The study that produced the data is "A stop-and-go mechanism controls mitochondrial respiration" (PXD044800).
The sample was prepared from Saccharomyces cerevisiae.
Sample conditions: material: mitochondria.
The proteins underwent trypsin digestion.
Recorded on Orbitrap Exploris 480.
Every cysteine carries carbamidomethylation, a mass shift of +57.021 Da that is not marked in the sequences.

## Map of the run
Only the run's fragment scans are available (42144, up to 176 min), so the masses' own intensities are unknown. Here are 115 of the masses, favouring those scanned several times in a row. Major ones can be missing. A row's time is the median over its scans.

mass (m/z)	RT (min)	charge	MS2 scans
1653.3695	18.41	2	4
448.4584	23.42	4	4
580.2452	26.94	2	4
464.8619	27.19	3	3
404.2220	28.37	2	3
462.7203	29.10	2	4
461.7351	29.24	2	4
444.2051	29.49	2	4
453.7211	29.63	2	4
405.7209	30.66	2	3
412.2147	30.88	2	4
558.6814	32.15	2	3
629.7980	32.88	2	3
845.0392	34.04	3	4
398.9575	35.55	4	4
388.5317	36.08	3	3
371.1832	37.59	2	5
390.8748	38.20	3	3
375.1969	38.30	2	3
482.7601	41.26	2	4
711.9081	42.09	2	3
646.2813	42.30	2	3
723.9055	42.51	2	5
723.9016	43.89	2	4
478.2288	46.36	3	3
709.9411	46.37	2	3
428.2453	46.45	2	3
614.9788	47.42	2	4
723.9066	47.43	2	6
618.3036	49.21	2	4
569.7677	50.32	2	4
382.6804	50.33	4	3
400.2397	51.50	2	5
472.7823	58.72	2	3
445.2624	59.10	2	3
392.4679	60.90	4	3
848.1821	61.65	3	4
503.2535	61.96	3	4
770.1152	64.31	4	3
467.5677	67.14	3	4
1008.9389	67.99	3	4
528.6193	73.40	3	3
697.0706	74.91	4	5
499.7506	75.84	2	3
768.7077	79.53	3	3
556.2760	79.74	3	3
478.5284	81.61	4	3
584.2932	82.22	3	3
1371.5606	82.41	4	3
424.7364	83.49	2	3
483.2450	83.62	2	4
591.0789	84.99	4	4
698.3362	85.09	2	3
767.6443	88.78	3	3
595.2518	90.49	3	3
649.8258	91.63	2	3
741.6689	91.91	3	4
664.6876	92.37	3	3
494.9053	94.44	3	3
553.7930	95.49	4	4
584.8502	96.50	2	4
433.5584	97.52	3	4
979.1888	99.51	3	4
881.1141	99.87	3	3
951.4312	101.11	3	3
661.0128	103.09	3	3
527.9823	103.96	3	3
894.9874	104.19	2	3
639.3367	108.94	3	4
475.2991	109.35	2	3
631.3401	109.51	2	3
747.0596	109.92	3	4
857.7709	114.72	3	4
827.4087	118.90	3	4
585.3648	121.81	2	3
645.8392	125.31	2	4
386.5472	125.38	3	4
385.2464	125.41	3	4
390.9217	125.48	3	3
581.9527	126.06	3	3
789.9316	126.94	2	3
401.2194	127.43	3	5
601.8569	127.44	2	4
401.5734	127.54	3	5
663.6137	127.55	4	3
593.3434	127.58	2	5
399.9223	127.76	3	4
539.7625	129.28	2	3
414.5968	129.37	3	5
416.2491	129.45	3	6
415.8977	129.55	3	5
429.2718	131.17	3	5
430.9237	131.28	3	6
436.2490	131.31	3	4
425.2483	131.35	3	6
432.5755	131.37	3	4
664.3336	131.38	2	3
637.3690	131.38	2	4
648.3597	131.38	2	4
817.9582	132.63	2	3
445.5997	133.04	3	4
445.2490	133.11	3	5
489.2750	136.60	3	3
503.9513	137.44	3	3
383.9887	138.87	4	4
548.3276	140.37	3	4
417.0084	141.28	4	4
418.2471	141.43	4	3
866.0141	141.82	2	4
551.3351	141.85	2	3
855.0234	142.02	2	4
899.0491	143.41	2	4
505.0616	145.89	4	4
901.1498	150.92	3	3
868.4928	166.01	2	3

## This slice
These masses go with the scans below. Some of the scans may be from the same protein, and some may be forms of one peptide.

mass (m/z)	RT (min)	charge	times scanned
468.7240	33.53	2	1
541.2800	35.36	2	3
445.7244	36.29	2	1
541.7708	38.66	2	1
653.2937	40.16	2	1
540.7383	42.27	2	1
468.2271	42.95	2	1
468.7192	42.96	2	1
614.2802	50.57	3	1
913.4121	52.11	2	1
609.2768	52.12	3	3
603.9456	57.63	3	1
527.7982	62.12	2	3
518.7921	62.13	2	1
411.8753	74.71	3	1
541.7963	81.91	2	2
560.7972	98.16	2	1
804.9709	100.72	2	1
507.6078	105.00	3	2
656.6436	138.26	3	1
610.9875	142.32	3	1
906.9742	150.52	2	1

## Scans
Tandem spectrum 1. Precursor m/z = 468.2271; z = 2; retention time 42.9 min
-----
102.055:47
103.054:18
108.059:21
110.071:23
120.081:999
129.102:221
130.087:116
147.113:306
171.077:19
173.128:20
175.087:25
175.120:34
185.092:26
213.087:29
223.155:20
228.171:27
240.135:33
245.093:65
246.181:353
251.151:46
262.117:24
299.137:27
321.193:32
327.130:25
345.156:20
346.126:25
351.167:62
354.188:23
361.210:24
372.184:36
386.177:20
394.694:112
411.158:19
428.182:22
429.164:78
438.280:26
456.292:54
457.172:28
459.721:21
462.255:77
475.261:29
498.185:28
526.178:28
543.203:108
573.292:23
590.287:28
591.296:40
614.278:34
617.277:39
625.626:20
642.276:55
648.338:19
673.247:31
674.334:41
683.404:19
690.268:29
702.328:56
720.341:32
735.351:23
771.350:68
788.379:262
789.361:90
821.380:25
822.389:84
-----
Peak identities: y1+ +K at 147.113, y2+ +V at 246.181, y3+ +D at 361.210, y4+ +T at 462.255, y5+ +E at 591.296, y6+ +T[-18.0106] at 674.334, y7+ +N at 788.379, y7++ at 394.694, b2+ +FN at 262.117, b3+ +T[-18.0106] at 345.156, b6+ +ETD at 690.268, y1-H2O+ at 129.102, y1-NH3+ at 130.087, y2-H2O+ at 228.171, y5-H2O+ at 573.292, y7-NH3+ at 771.350, y7-NH3++ at 386.177, b2-NH3+ at 245.093, b4-NH3+ at 457.172, b6-NH3+ at 673.247, parent-NH3++ at 459.721, internal T[-18.0106]E-CO at 185.092, internal T[-18.0106]E at 213.087, internal NT[-18.0106]E at 327.130, internal ETD at 346.126, internal T[-18.0106]ETD at 429.164, immonium E at 102.055, immonium F at 120.081
Top candidate: FNT[-18.0106]ETDVK, probability 0.85 or FNTE[-18.0106]TDVK, probability 0.05
The fragments leave the site open.

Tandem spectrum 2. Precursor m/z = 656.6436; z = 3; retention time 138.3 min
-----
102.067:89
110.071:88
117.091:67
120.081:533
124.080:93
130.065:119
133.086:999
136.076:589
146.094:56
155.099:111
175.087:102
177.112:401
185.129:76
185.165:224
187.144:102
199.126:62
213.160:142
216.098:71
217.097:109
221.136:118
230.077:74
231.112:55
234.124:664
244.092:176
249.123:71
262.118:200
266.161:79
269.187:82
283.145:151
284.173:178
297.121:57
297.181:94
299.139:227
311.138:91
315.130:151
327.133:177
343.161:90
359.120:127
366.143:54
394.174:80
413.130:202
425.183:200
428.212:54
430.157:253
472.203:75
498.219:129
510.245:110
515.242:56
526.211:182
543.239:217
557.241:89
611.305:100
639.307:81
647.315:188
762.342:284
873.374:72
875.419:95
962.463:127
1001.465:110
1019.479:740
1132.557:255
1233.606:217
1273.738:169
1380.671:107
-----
Peak identities: y2+ +HK at 284.173, y5+ +SFE at 647.315, y6+ +D at 762.342, y7+ +I at 875.419, y8+ +S at 962.463, y9+ +G at 1019.479, y9++ at 510.245, y10+ +I at 1132.557, y11+ +T at 1233.606, y12+ +F at 1380.671, b2+ +NF at 262.118, b3+ +Y at 425.183, y2-H2O+ at 266.161, y9-H2O+ at 1001.465, a2+ at 234.124, internal FT-H2O at 231.112, internal FT at 249.123, internal FY-CO at 283.145, internal YY-CO at 299.139, internal FY at 311.138, internal YY at 327.133, immonium H at 110.071, immonium F at 120.081, immonium Y at 136.076
Top candidate: NFYYFTIGSIDSFEHK, probability 0.99

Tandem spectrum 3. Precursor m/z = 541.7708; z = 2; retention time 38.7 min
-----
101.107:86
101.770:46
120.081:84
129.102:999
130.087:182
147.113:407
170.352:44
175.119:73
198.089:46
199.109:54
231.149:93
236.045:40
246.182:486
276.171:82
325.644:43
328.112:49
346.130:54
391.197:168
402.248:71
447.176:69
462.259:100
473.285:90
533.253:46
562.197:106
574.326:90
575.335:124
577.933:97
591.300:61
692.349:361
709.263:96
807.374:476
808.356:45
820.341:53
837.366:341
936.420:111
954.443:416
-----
Compared with scan 1, the neutral mass is about 147.09 Da heavier. Shared peaks include scan 1's y1+, y2+, y4+ and y5+. Shifted by that mass: scan 1's b6+ to 837.366 (b7+ here).
Peak identities: y1+ +K at 147.113, y2+ +V at 246.182, y4+ +TD at 462.259, y5+ +E at 591.300, y6+ +T at 692.349, y7+ +N[+0.9840] at 807.374, y8+ +F at 954.443, b2+ +KF at 276.171, b3+ +N[+0.9840] at 391.197, b7+ at 837.366, y1-H2O+ at 129.102, y1-NH3+ at 130.087, b7-NH3+ at 820.341, a1+ at 101.107, parent-NH3++ at 533.253, internal N[+0.9840]TET at 447.176, immonium F at 120.081
Top candidate: KFN[+0.9840]TETDVK, probability 0.99

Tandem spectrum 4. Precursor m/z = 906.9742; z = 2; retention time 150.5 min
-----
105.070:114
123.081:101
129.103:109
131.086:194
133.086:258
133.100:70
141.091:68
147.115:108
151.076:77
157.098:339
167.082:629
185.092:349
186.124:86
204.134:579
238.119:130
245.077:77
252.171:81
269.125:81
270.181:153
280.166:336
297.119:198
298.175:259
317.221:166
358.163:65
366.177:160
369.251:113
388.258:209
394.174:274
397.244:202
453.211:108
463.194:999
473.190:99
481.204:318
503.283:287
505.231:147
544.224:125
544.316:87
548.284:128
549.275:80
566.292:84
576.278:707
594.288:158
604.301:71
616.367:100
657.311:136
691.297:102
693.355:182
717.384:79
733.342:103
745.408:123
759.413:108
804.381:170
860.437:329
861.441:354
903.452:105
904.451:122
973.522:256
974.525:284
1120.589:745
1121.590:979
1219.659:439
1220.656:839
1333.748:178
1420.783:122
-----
Peak identities: y1+ +K at 147.115, y2+ +G at 204.134, y3+ +I at 317.221, y4+ +A at 388.258, y5+ +D at 503.283, y6+ +I at 616.367, y7+ +E at 745.408, y8+ +D at 860.437, y9+ +I at 973.522, y10+ +F at 1120.589, y11+ +V at 1219.659, b3+ +[-18.0106]-ENA at 297.119, b4+ +P at 394.174, b5+ +S at 481.204, b6+ +I at 594.288, b7+ +V at 693.355, y1-H2O+ at 129.103, y2-H2O+ at 186.124, b5-H2O+ at 463.194, b6-H2O+ at 576.278, a3+ at 269.125, a4+ at 366.177, a5+ at 453.211, a6+ at 566.292, internal PS-CO at 157.098, internal PS-H2O at 167.082, internal PS at 185.092, internal DE at 245.077, internal PSI-H2O at 280.166, internal PSI at 298.175, internal IDE at 358.163, internal PSIV at 397.244, internal DEID at 473.190, internal FIDE at 505.231, internal PSIVF at 544.316, y8+ M+1 at 861.441, y9+ M+1 at 974.525, y10+ M+1 at 1121.590
Top candidate: [-18.0106]-ENAPSIVFIDEIDAIGK, probability 0.75

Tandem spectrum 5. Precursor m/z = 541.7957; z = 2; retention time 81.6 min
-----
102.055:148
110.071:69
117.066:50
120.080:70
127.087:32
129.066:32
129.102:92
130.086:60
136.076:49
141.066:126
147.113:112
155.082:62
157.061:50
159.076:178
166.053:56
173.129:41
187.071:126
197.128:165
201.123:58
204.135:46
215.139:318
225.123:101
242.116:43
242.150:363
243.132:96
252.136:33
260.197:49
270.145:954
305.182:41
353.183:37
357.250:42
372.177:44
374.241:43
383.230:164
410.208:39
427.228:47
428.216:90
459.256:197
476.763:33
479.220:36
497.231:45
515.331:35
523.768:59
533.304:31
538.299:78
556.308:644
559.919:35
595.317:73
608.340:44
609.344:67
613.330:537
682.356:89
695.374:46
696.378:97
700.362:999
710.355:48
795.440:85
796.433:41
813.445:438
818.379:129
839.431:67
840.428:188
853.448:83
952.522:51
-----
Peak identities: y1+ +K at 147.113, y2+ +G at 204.135, y3+ +T at 305.182, y5+ +PG at 459.256, y6+ +P at 556.308, y7+ +G at 613.330, y8+ +S at 700.362, y9+ +L at 813.445, b2+ +[+27.9949]-GA at 157.061, b3+ +I at 270.145, b4+ +L at 383.230, y1-H2O+ at 129.102, y1-NH3+ at 130.086, y6-H2O+ at 538.299, y7-H2O+ at 595.317, y8-H2O+ at 682.356, y9-H2O+ at 795.440, b3-H2O+ at 252.136, a2+ at 129.066, a3+ at 242.150, internal GP-CO at 127.087, internal GT-H2O at 141.066, internal GP at 155.082, internal GT at 159.076, internal LS-CO at 173.129, internal LS at 201.123, internal PPGT at 353.183
Top candidate: [+27.9949]-GAILSGPPGTGK, probability 0.85

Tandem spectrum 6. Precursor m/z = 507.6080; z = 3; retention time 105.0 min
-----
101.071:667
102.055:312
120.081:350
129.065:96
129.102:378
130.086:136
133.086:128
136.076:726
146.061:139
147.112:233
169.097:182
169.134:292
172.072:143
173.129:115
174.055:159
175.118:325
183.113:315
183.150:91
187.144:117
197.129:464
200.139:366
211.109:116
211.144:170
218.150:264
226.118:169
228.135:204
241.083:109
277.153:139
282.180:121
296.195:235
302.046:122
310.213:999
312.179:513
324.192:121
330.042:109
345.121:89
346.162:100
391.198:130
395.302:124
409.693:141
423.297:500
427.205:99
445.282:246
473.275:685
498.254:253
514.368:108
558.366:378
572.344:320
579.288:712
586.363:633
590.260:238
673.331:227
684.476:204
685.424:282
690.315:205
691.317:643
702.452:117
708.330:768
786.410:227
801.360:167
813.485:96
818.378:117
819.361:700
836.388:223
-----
Peak identities: y1+ +K at 147.112, y2+ +A at 218.150, y5+ +GNW[+3.9949] at 579.288, y6+ +E at 708.330, y7+ +Q at 836.388, b2+ +IP at 211.144, b3+ +V at 310.213, b4+ +L at 423.297, b5+ +Y at 586.363, b6+ +V at 685.424, b7+ +Q at 813.485, y1-H2O+ at 129.102, y1-NH3+ at 130.086, y2-H2O+ at 200.139, y3-NH3+ at 391.198, y6-H2O+ at 690.315, y7-H2O+ at 818.378, y7-NH3+ at 819.361, y7-H2O++ at 409.693, a2+ at 183.150, a4+ at 395.302, a5+ at 558.366, internal PV-CO at 169.134, internal GN at 172.072, internal PV at 197.129, internal VQ at 228.135, internal LY at 277.153, internal PVLY at 473.275, internal PVLYV at 572.344, immonium Q at 101.071, immonium E at 102.055, immonium Y at 136.076
Top candidate: IPVLYVQEGNW[+3.9949]AK, probability 0.90

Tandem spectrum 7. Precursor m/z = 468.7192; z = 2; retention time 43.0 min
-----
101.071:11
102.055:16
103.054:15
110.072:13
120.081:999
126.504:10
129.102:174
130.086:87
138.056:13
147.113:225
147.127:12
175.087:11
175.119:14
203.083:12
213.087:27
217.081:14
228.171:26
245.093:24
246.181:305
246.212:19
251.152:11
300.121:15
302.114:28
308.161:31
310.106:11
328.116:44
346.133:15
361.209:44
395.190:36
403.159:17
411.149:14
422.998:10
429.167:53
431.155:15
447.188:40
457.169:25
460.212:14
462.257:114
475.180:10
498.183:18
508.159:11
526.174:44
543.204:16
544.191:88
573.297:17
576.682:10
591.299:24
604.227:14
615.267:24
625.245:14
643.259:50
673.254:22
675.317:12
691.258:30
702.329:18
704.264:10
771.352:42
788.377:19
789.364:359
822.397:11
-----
Compared with scan 1, this peptide measures about 0.98 Da heavier. The peaks in common include scan 1's y1+, y2+, y3+, y4+ and y5+. Shifted by that mass, divided by the ion's charge: scan 1's b6+ to 691.258, y7+ to 789.364, y7++ to 395.190.
Peak identities: y1+ +K at 147.113, y2+ +V at 246.181, y3+ +D at 361.209, y4+ +T at 462.257, y5+ +E at 591.299, y7+ +N[-17.0265]T at 789.364, y7++ at 395.190, b2+ +FN[-17.0265] at 245.093, b4+ +TE at 475.180, b6+ +TD at 691.258, y1-H2O+ at 129.102, y1-NH3+ at 130.086, y2-H2O+ at 228.171, y6-NH3+ at 675.317, y7-H2O+ at 771.352, b4-H2O+ at 457.169, b6-H2O+ at 673.254, a4+ at 447.188, parent-NH3++ at 460.212, internal TD at 217.081, internal N[-17.0265]TE-H2O at 310.106, internal N[-17.0265]TE at 328.116, immonium E at 102.055, immonium F at 120.081
Top candidate: FN[-17.0265]TETDVK, probability 0.70

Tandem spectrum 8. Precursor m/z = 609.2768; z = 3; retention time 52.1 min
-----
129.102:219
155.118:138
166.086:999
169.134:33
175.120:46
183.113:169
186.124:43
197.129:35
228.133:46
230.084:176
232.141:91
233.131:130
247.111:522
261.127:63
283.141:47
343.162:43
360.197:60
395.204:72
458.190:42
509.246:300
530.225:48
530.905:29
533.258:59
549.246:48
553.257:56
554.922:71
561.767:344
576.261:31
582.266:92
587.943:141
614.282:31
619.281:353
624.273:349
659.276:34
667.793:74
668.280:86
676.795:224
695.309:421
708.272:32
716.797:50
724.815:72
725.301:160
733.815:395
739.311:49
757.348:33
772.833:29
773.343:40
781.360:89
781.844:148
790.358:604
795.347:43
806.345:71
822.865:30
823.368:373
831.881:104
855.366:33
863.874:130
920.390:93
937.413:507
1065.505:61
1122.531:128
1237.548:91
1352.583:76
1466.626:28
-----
Peak identities: y1+ +R at 175.120, y2+ +G at 232.141, y3+ +Y at 395.204, y4+ +N at 509.246, y5+ +D at 624.273, y6+ +A at 695.309, y7+ +Q at 823.368, y8+ +N at 937.413, y9+ +K at 1065.505, y9++ at 533.258, y10+ +G at 1122.531, y10++ at 561.767, y11+ +N[+0.9840] at 1237.548, y11++ at 619.281, y12+ +D at 1352.583, y12++ at 676.795, y13+ +N at 1466.626, y13++ at 733.815, y14++ +L at 790.358, y15++ +M[+15.9949] at 863.874, b2+ +VM[+15.9949] at 247.111, b3+ +L at 360.197, y7-NH3+ at 806.345, y8-NH3+ at 920.390, y10-NH3++ at 553.257, y12-H2O++ at 667.793, y12-NH3++ at 668.280, y13-H2O++ at 724.815, y13-NH3++ at 725.301, y14-H2O++ at 781.360, y14-NH3++ at 781.844, y15-CH4SO++ at 831.881, y15-NH3++ at 855.366, b2-CH4SO+ at 183.113, parent-CH4SO+++ at 587.943, internal GK at 186.124, internal LN at 228.133, internal M[+15.9949]L-CO at 233.131, internal M[+15.9949]L at 261.127, internal LND at 343.162, internal LNDN[+0.9840] at 458.190
Top candidate: VM[+15.9949]LNDN[+0.9840]GKNQADNYGR, probability 0.99

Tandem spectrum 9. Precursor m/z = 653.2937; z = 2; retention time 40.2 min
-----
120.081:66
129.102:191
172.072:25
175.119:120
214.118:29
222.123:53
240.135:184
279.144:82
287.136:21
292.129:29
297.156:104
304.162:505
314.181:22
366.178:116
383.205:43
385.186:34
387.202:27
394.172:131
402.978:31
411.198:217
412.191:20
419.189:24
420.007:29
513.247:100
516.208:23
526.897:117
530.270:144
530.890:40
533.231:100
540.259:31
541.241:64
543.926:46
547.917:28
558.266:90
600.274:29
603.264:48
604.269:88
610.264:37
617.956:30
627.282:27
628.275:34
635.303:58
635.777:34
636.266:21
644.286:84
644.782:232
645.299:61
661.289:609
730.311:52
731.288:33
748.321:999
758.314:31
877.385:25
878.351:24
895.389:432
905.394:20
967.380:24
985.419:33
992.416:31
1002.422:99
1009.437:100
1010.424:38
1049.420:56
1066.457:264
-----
Peak identities: y1+ +R at 175.119, y2+ +E at 304.162, y3+ +D at 419.189, y4+ +N at 533.231, y5+ +A at 604.269, y6+ +G at 661.289, y7+ +S at 748.321, y8+ +F at 895.389, y9+ +N at 1009.437, y10+ +G at 1066.457, b2+ +[-17.0265]-QK at 240.135, b3+ +G at 297.156, b4+ +N at 411.198, b5+ +F at 558.266, b6+ +S at 645.299, b10+ at 1002.422, y2-NH3+ at 287.136, y4-NH3+ at 516.208, y7-H2O+ at 730.311, y8-H2O+ at 877.385, y9-NH3+ at 992.416, y10-NH3+ at 1049.420, b2-H2O+ at 222.123, b3-H2O+ at 279.144, b4-NH3+ at 394.172, b5-H2O+ at 540.259, b5-NH3+ at 541.241, b6-H2O+ at 627.282, b6-NH3+ at 628.275, a4+ at 383.205, a5+ at 530.270, parent-H2O++ at 644.286, parent-NH3++ at 644.782, internal GN at 172.072, internal FSG at 292.129, immonium F at 120.081
Top candidate: [-17.0265]-QKGNFSGANDER, probability 0.99

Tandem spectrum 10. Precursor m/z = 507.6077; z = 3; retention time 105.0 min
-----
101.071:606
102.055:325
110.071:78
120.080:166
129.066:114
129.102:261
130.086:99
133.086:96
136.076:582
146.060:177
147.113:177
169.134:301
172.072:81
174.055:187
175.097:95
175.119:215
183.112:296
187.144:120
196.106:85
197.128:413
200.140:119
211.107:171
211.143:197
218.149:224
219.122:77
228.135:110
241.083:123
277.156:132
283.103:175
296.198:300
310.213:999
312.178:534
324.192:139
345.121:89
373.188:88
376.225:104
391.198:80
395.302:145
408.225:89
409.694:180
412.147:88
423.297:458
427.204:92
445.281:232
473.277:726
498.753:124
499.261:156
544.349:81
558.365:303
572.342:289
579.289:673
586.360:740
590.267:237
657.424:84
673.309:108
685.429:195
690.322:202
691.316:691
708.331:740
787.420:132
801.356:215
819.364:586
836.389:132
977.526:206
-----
Same precursor as scan 6 and at about the same time. Shared peaks include that scan's b4+, b5+, b6+, y1+, y2+, y5+, y6+ and y7+.
Peak identities: y1+ +K at 147.113, y2+ +A at 218.149, y3+ +W[+3.9949] at 408.225, y5+ +GN at 579.289, y6+ +E at 708.331, y7+ +Q at 836.389, b2+ +IP at 211.143, b3+ +V at 310.213, b4+ +L at 423.297, b5+ +Y at 586.360, b6+ +V at 685.429, y1-H2O+ at 129.102, y1-NH3+ at 130.086, y2-H2O+ at 200.140, y3-NH3+ at 391.198, y6-H2O+ at 690.322, y7-NH3+ at 819.364, y7-H2O++ at 409.694, a4+ at 395.302, a5+ at 558.365, internal PV-CO at 169.134, internal GN at 172.072, internal PV at 197.128, internal VQ at 228.135, internal LY at 277.156, internal VLY at 376.225, internal PVLY at 473.277, internal PVLYV at 572.342, immonium Q at 101.071, immonium E at 102.055, immonium Y at 136.076
Top candidate: IPVLYVQEGNW[+3.9949]AK, probability 0.90

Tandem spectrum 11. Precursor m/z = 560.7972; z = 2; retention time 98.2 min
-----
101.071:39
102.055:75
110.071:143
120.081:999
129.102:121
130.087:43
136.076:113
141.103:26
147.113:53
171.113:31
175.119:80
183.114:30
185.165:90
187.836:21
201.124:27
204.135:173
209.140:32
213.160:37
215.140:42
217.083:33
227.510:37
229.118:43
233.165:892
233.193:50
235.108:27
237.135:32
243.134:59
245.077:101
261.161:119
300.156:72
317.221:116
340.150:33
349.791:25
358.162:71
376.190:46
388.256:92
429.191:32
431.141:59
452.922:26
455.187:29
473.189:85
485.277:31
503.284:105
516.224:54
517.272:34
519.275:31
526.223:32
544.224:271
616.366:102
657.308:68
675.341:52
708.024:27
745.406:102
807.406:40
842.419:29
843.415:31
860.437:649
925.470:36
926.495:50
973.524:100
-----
Peak identities: y1+ +K at 147.113, y2+ +G at 204.135, y3+ +I at 317.221, y4+ +A at 388.256, y5+ +D at 503.284, y6+ +I at 616.366, y7+ +E at 745.406, y8+ +D at 860.437, y9+ +I at 973.524, b2+ +FI at 261.161, b3+ +D at 376.190, y1-H2O+ at 129.102, y1-NH3+ at 130.087, y5-H2O+ at 485.277, y8-H2O+ at 842.419, y8-NH3+ at 843.415, a2+ at 233.165, internal IG at 171.113, internal ID-CO at 201.124, internal EI-CO at 215.140, internal DE-CO at 217.083, internal ID at 229.118, internal EI at 243.134, internal DE at 245.077, internal IDA at 300.156, internal IDE-H2O at 340.150, internal IDE at 358.162, internal DEID at 473.189, immonium E at 102.055, immonium F at 120.081
Top candidate: FIDEIDAIGK, probability 0.99

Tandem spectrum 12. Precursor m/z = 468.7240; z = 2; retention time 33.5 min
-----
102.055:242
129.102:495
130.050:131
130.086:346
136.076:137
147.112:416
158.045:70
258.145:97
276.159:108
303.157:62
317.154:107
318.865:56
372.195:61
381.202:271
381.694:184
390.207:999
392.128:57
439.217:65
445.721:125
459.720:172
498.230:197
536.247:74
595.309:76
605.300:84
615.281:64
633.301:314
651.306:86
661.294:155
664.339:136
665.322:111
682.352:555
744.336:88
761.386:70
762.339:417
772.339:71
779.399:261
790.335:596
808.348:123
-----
Peak identities: y1+ +K at 147.112, y2+ +E at 276.159, y3+ +Y at 439.217, y4+ +R at 595.309, y5+ +S at 682.352, y6+ +P at 779.399, y6++ at 390.207, b1+ +[+27.9949]-E at 158.045, b4+ +PSR at 498.230, b5+ +Y at 661.294, b6+ +E at 790.335, y1-H2O+ at 129.102, y1-NH3+ at 130.086, y2-H2O+ at 258.145, y5-H2O+ at 664.339, y5-NH3+ at 665.322, y6-H2O+ at 761.386, y6-H2O++ at 381.202, y6-NH3++ at 381.694, a1+ at 130.050, a5+ at 633.301, a6+ at 762.339, parent-H2O++ at 459.720, internal SRYE at 536.247, immonium E at 102.055, immonium Y at 136.076
Top candidate: [+27.9949]-EPSRYEK, probability 0.90

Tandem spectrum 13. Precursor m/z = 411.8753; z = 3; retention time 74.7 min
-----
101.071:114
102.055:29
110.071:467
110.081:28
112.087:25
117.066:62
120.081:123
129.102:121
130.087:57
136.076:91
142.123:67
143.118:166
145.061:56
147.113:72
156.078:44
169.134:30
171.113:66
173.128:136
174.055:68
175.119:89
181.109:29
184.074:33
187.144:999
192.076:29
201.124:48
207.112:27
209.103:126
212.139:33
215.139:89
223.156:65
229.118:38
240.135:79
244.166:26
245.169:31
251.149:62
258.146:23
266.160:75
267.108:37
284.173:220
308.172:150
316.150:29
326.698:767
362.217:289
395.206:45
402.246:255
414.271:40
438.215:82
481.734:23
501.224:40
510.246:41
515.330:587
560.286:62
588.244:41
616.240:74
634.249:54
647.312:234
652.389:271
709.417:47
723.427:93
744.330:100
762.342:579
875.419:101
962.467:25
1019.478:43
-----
Relative to scan 2, the neutral mass is about 734.30 Da lighter. Shared peaks include that scan's y2+, y5+, y6+, y7+, y8+, y9+ and y9++.
Peak identities: y1+ +K at 147.113, y2+ +H at 284.173, y3++ +E at 207.112, y4+ +F at 560.286, y5+ +S at 647.312, y6+ +D at 762.342, y7+ +I at 875.419, y7++ at 438.215, y8+ +S at 962.467, y8++ at 481.734, y9+ +G at 1019.478, y9++ at 510.246, b2+ +TI at 215.139, y1-H2O+ at 129.102, y1-NH3+ at 130.087, y2-H2O+ at 266.160, y3-H2O+ at 395.206, y6-H2O+ at 744.330, a2+ at 187.144, a3+ at 244.166, internal GS-CO at 117.066, internal IG-CO at 143.118, internal GS at 145.061, internal IG at 171.113, internal SI-CO at 173.128, internal SI at 201.124, internal ID at 229.118, internal IGS-H2O at 240.135, internal IGS at 258.146, internal EH at 267.108, internal SID at 316.150, immonium E at 102.055, immonium H at 110.071, immonium F at 120.081
Top candidate: TIGSIDSFEHK, probability 0.99

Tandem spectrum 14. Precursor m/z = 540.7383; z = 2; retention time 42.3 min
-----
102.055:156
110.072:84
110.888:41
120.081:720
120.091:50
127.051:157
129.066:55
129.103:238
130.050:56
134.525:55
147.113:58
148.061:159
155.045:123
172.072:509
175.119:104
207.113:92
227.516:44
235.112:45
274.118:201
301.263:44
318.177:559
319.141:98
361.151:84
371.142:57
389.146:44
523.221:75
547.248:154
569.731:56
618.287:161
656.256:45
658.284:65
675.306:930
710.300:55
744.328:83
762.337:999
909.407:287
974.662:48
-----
Peak identities: y1+ +R at 175.119, y2+ +E[+14.0157] at 318.177, y4+ +ND at 547.248, y5+ +A at 618.287, y6+ +G at 675.306, y7+ +S at 762.337, y8+ +F at 909.407, b2+ +GN at 172.072, b3+ +F at 319.141, y6-NH3+ at 658.284, y7-H2O+ at 744.328, b2-NH3+ at 155.045, b4-NH3+ at 389.146, internal GA at 129.066, immonium F at 120.081
Top candidate: GNFSGANDE[+14.0157]R, probability 0.90

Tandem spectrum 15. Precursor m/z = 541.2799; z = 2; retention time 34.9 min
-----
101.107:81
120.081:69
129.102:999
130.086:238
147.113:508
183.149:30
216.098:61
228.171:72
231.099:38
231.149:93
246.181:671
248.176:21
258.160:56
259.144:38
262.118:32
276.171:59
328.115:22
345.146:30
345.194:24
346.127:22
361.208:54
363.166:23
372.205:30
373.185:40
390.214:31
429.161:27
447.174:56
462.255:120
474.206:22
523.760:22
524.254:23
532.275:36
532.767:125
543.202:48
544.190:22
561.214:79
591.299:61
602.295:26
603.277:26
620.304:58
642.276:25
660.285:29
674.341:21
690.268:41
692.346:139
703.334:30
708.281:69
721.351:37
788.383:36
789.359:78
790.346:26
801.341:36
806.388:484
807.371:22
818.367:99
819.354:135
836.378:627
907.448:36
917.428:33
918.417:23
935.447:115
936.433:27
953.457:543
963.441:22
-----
Compared with scan 3, this peptide measures about 0.98 Da lighter. Shared peaks include that scan's b2+, y1+, y2+, y4+, y5+ and y6+. Moved by the same mass: scan 3's b3+ to 390.214, b7+ to 836.378, y7+ to 806.388, y8+ to 953.457.
Peak identities: y1+ +K at 147.113, y2+ +V at 246.181, y3+ +D at 361.208, y4+ +T at 462.255, y5+ +E at 591.299, y6+ +T at 692.346, y7+ +N at 806.388, y8+ +F at 953.457, b2+ +KF at 276.171, b3+ +N at 390.214, b5+ +TE at 620.304, b6+ +T at 721.351, b7+ +D at 836.378, b8+ +V at 935.447, y1-H2O+ at 129.102, y1-NH3+ at 130.086, y2-H2O+ at 228.171, y6-H2O+ at 674.341, y7-H2O+ at 788.383, y7-NH3+ at 789.359, y8-NH3+ at 936.433, b2-H2O+ at 258.160, b2-NH3+ at 259.144, b3-H2O+ at 372.205, b3-NH3+ at 373.185, b5-H2O+ at 602.295, b5-NH3+ at 603.277, b6-H2O+ at 703.334, b7-H2O+ at 818.367, b7-NH3+ at 819.354, b8-H2O+ at 917.428, b8-NH3+ at 918.417, a1+ at 101.107, a2+ at 248.176, a8+ at 907.448, parent-H2O++ at 532.275, parent-NH3++ at 532.767, internal NT at 216.098, internal TE at 231.099, internal FN at 262.118, internal ETD-H2O at 328.115, internal ETD at 346.127, internal FNT at 363.166, internal TETD at 447.174, immonium F at 120.081
Top candidate: KFNTETDVK, probability 0.99

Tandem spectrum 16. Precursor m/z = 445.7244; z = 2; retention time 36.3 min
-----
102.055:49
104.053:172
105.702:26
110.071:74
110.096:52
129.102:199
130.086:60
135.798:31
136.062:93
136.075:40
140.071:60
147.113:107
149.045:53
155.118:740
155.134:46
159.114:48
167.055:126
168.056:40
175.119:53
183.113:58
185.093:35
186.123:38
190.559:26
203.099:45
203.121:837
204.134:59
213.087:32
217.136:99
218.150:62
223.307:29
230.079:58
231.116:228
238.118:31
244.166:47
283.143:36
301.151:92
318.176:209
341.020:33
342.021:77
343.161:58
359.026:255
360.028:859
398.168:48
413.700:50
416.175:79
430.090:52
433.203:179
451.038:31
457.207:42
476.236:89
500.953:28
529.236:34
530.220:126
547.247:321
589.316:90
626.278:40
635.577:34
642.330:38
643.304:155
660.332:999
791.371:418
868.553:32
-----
Peak identities: y1+ +K at 147.113, y2+ +G at 204.134, y3+ +N at 318.176, y4+ +D at 433.203, y5+ +N at 547.247, y6+ +L at 660.332, y7+ +M at 791.371, b2+ +VM at 231.116, y1-H2O+ at 129.102, y1-NH3+ at 130.086, y2-H2O+ at 186.123, y3-NH3+ at 301.151, y4-NH3+ at 416.175, y5-H2O+ at 529.236, y5-NH3+ at 530.220, y6-NH3+ at 643.304, a2+ at 203.121, internal ND at 230.079, internal LND at 343.161, internal LNDN at 457.207, immonium M at 104.053
Top candidate: VMLNDNGK, probability 0.99

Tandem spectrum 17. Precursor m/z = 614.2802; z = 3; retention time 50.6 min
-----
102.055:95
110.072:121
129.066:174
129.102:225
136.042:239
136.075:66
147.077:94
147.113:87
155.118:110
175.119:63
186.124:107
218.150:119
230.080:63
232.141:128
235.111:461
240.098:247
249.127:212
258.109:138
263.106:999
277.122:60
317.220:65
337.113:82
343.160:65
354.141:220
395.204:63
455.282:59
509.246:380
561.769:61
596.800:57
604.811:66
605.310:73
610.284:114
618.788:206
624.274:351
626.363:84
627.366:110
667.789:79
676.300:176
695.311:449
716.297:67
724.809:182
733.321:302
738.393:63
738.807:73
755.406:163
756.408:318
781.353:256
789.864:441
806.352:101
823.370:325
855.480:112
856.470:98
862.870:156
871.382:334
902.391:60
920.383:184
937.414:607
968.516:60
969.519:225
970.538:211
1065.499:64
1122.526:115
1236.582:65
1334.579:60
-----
Compared with scan 8, the neutral mass is about 15.01 Da heavier. Recurring here: scan 8's y4+, y5+, y6+, y7+, y8+, y9+, y10+ and y10++. Moved by the same mass, divided by the ion's charge: scan 8's y15++ to 871.382.
Peak identities: y1+ +R at 175.119, y2+ +G at 232.141, y3+ +Y at 395.204, y4+ +N at 509.246, y5+ +D at 624.274, y6+ +A at 695.311, y7+ +Q at 823.370, y8+ +N at 937.414, y9+ +K at 1065.499, y10+ +G at 1122.526, y10++ at 561.769, y11+ +N at 1236.582, y11++ at 618.788, y12++ +D at 676.300, y13++ +N at 733.321, y14++ +L at 789.864, y15++ +M[+31.9898] at 871.382, b2+ +VM[+31.9898] at 263.106, y7-NH3+ at 806.352, y8-NH3+ at 920.383, y12-NH3+ at 1334.579, y12-NH3++ at 667.789, y13-NH3++ at 724.809, y14-NH3++ at 781.353, y15-NH3++ at 862.870, a2+ at 235.111, internal GK at 186.124, internal M[+31.9898]L-CO at 249.127, internal M[+31.9898]L at 277.122, internal LND at 343.160, immonium Y at 136.075
Top candidate: VM[+31.9898]LNDNGKNQADNYGR, probability 0.90

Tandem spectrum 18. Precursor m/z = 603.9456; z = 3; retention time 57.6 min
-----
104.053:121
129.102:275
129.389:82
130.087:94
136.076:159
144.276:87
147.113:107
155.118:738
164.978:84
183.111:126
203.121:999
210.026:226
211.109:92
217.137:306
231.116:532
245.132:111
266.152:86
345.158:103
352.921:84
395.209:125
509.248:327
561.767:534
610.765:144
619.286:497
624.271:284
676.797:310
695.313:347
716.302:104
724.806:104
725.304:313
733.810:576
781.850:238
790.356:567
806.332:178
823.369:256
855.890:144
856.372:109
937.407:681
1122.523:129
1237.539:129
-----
Relative to scan 8, the neutral mass is about 15.99 Da lighter. Shared peaks include scan 8's y8+, y10+, y10++, y11+, y11++, y12++, y13++ and y14++. Shifted by that mass, divided by the ion's charge: scan 8's b2+ to 231.116, y15++ to 855.890.
Peak identities: y3+ +YGR at 395.209, y4+ +N at 509.248, y5+ +D at 624.271, y6+ +A at 695.313, y7+ +Q at 823.369, y8+ +N at 937.407, y10+ +GK at 1122.523, y10++ at 561.767, y11+ +N[+0.9840] at 1237.539, y11++ at 619.286, y12++ +D at 676.797, y13++ +N at 733.810, y14++ +L at 790.356, y15++ +M at 855.890, b2+ +VM at 231.116, y7-NH3+ at 806.332, y11-NH3++ at 610.765, y13-H2O++ at 724.806, y13-NH3++ at 725.304, y14-NH3++ at 781.850, b8-NH3+ at 856.372, a2+ at 203.121, internal ML-CO at 217.137, internal ML at 245.132, immonium M at 104.053, immonium Y at 136.076
Top candidate: VMLNDN[+0.9840]GKNQADNYGR, probability 0.99

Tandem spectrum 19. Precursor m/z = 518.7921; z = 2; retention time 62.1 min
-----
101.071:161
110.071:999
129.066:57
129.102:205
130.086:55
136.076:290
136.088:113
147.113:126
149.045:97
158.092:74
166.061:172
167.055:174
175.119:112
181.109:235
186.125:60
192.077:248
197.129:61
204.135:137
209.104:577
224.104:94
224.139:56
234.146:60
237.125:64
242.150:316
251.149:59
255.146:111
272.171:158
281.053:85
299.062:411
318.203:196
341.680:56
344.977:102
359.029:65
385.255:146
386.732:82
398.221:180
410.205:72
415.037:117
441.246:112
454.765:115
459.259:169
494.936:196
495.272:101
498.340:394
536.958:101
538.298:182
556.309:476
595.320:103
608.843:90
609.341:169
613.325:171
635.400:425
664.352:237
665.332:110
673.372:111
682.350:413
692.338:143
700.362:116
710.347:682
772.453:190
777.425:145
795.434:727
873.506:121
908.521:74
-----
Relative to scan 5, the neutral mass is about 46.01 Da lighter. Shared peaks include that scan's y1+, y2+, y5+, y6+ and y7+.
Peak identities: y1+ +K at 147.113, y2+ +G at 204.135, y5+ +PGT at 459.259, y6+ +P at 556.309, y7+ +G at 613.325, y8+ +S[-18.0106] at 682.350, y8++ at 341.680, y9+ +L at 795.434, y9++ at 398.221, y10+ +I at 908.521, y10++ at 454.765, b2+ +GA at 129.066, b3+ +I at 242.150, y1-H2O+ at 129.102, y1-NH3+ at 130.086, y2-H2O+ at 186.125, y5-H2O+ at 441.246, y6-H2O+ at 538.298, y7-H2O+ at 595.320, y8-NH3+ at 665.332, y9-H2O+ at 777.425, b3-H2O+ at 224.139, a2+ at 101.071, internal S[-18.0106]GP at 224.104, internal PPGTG at 410.205
Top candidate: GAILS[-18.0106]GPPGTGK, probability 0.90

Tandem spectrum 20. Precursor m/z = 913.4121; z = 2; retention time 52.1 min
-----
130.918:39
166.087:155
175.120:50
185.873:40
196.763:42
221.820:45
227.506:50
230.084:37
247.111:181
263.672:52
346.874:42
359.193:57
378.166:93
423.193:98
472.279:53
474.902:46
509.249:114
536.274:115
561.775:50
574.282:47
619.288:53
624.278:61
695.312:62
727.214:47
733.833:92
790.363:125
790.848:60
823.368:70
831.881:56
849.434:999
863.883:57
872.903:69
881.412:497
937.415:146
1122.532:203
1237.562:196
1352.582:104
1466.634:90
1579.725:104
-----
The same neutral mass as scan 8, in a different charge state and at about the same time. Recurring here: that scan's y10+, y10++, y11+, y11++, y12+, y13+, y14++ and y15++.
Peak identities: y1+ +R at 175.120, y4+ +NYG at 509.249, y5+ +D at 624.278, y6+ +A at 695.312, y7+ +Q at 823.368, y8+ +N at 937.415, y10+ +GK at 1122.532, y10++ at 561.775, y11+ +N[+0.9840] at 1237.562, y11++ at 619.288, y12+ +D at 1352.582, y13+ +N at 1466.634, y14+ +L at 1579.725, y14++ at 790.363, y15++ +M[+15.9949] at 863.883, b2+ +VM[+15.9949] at 247.111, y15-CH4SO++ at 831.881, parent-CH4SO++ at 881.412
Top candidate: VM[+15.9949]LNDN[+0.9840]GKNQADNYGR, probability 0.99

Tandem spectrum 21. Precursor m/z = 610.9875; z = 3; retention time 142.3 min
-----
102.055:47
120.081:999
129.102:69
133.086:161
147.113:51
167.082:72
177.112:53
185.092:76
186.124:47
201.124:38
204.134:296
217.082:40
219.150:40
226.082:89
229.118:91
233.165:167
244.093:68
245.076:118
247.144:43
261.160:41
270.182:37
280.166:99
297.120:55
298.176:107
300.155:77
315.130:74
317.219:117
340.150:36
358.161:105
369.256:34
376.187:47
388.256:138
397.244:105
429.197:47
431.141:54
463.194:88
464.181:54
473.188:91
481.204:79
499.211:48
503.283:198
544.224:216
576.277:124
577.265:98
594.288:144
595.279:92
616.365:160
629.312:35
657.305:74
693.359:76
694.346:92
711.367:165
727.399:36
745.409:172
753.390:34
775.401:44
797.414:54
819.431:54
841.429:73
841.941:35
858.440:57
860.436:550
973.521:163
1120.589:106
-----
Relative to scan 11, this peptide measures about 710.36 Da heavier. Shared peaks include scan 11's y2+, y3+, y4+, y5+, y6+, y7+, y8+ and y9+.
Peak identities: y1+ +K at 147.113, y2+ +G at 204.134, y3+ +I at 317.219, y4+ +A at 388.256, y5+ +D at 503.283, y6+ +I at 616.365, y7+ +E at 745.409, y8+ +D at 860.436, y9+ +I at 973.521, y10+ +F at 1120.589, b2+ +EN at 244.093, b3+ +A at 315.130, b5+ +PS at 499.211, b7+ +IV at 711.367, b8+ +F at 858.440, y1-H2O+ at 129.102, y2-H2O+ at 186.124, y7-H2O+ at 727.399, b2-H2O+ at 226.082, b3-H2O+ at 297.120, b5-H2O+ at 481.204, b6-H2O+ at 594.288, b6-NH3+ at 595.279, b7-H2O+ at 693.359, b7-NH3+ at 694.346, a1+ at 102.055, internal PS-H2O at 167.082, internal PS at 185.092, internal SI at 201.124, internal DE-CO at 217.082, internal VF-CO at 219.150, internal ID at 229.118, internal FI-CO at 233.165, internal DE at 245.076, internal VF at 247.144, internal FI at 261.160, internal PSI-H2O at 280.166, internal PSI at 298.176, internal IDA at 300.155, internal IDE-H2O at 340.150, internal IDE at 358.161, internal FID at 376.187, internal PSIV at 397.244, internal EIDA at 429.197, internal DEID at 473.188, immonium F at 120.081
Top candidate: ENAPSIVFIDEIDAIGK, probability 0.99

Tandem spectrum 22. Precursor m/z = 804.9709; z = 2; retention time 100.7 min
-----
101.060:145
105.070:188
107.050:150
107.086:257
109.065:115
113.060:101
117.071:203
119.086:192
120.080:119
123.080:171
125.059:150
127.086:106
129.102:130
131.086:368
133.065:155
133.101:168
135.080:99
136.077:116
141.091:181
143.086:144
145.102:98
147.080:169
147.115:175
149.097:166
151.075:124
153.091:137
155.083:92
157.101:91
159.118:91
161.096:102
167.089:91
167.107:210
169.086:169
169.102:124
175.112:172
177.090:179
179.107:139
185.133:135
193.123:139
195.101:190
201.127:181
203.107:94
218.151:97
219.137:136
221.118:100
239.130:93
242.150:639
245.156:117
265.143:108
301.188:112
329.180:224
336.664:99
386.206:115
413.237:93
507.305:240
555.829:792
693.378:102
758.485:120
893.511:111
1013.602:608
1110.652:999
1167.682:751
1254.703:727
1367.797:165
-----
Against scan 19, this peptide measures about 572.36 Da heavier. Recurring here: scan 19's b3+ and y1+. Moved by the same mass: scan 19's y8+ to 1254.703 (y13+ here), y9+ to 1367.797 (y14+ here).
Peak identities: y1+ +K at 147.115, y2+ +A at 218.151, y7+ at 758.485, y10+ +PGT at 1013.602, y10++ at 507.305, y11+ +P at 1110.652, y11++ at 555.829, y12+ +G at 1167.682, y13+ +S at 1254.703, y14+ +L at 1367.797, b3+ +GAI at 242.150, y1-H2O+ at 129.102, y2-NH3+ at 201.127, internal GP-CO at 127.086, internal GP at 155.083
Top candidate: GAILSGPPGTGK[+27.9949]TLLAK, probability 0.85

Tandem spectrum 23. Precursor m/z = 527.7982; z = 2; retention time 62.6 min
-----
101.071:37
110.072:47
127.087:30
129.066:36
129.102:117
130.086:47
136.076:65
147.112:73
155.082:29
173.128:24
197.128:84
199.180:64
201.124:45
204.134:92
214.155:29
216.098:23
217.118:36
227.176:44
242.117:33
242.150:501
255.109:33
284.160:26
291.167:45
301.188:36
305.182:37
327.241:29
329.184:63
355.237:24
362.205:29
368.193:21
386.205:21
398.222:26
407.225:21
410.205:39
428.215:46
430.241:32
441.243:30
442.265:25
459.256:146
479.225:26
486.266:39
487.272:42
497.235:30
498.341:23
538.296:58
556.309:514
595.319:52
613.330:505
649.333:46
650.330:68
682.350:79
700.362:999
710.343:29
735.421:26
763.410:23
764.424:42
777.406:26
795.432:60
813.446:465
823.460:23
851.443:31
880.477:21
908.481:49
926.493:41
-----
Relative to scan 19, the neutral mass is about 18.01 Da heavier. The peaks in common include that scan's b2+, b3+, y1+, y2+, y5+, y6+ and y7+. Moved by the same mass, divided by the ion's charge: that scan's y8+ to 700.362, y9+ to 813.446, y9++ to 407.225.
Peak identities: y1+ +K at 147.112, y2+ +G at 204.134, y3+ +T at 305.182, y4+ +G at 362.205, y5+ +P at 459.256, y6+ +P at 556.309, y7+ +G at 613.330, y8+ +S at 700.362, y9+ +L at 813.446, y9++ at 407.225, b2+ +GA at 129.066, b3+ +I at 242.150, b4+ +L at 355.237, b5+ +S at 442.265, b11+ at 908.481, y1-H2O+ at 129.102, y1-NH3+ at 130.086, y5-H2O+ at 441.243, y6-H2O+ at 538.296, y7-H2O+ at 595.319, y8-H2O+ at 682.350, y9-H2O+ at 795.432, y9-H2O++ at 398.222, a2+ at 101.071, a3+ at 214.155, a4+ at 327.241, internal GP-CO at 127.087, internal GP at 155.082, internal LS-CO at 173.128, internal IL-CO at 199.180, internal LS at 201.124, internal GTG at 216.098, internal IL at 227.176, internal PPGTG at 410.205
Top candidate: GAILSGPPGTGK, probability 0.99

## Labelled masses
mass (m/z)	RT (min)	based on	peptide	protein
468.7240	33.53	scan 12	[+27.9949]-EPSRYEK	YTA12
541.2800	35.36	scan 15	KFNTETDVK	YTA12
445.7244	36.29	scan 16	VMLNDNGK	YTA12
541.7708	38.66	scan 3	KFN[+0.9840]TETDVK	YTA12
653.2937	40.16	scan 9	[-17.0265]-QKGNFSGANDER	YTA12
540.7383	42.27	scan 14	GNFSGANDE[+14.0157]R	YTA12
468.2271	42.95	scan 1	FNT[-18.0106]ETDVK (site uncertain)	YTA12
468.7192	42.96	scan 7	FN[-17.0265]TETDVK (uncertain)	YTA12, if the peptide is right
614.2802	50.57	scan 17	VM[+31.9898]LNDNGKNQADNYGR	YTA12
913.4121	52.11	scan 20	VM[+15.9949]LNDN[+0.9840]GKNQADNYGR	YTA12
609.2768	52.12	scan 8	VM[+15.9949]LNDN[+0.9840]GKNQADNYGR	YTA12
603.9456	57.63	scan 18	VMLNDN[+0.9840]GKNQADNYGR	YTA12
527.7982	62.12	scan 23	GAILSGPPGTGK	YTA12 (or a close relative)
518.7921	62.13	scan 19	GAILS[-18.0106]GPPGTGK	YTA12 (or a close relative)
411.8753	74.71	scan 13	TIGSIDSFEHK	YTA12
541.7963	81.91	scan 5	[+27.9949]-GAILSGPPGTGK	YTA12 (or a close relative)
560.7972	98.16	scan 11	FIDEIDAIGK	YTA12 (or a close relative)
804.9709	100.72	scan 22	GAILSGPPGTGK[+27.9949]TLLAK	YTA12 (or a close relative)
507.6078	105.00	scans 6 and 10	IPVLYVQEGNW[+3.9949]AK	YTA12
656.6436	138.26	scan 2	NFYYFTIGSIDSFEHK	YTA12
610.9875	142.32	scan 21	ENAPSIVFIDEIDAIGK	YTA12
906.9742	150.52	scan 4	[-18.0106]-ENAPSIVFIDEIDAIGK (uncertain)	YTA12, if the peptide is right

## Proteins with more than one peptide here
- Scans 1, 2, 3, 5, 6, 8, 9, 10, 11, 12, 13, 14, 15, 16, 17, 18, 19, 20, 21, 22 and 23: 14 peptides of Mitochondrial inner membrane m-AAA protease component YTA12 (YTA12, P40341). These scans cover residues 234-265, 281-293, 336-344, 369-375, 383-399, 438-454 and 457-468 of its 825 residues. 3 of the peptides could also come from a close relative. Scans 4 and 7 may belong here too.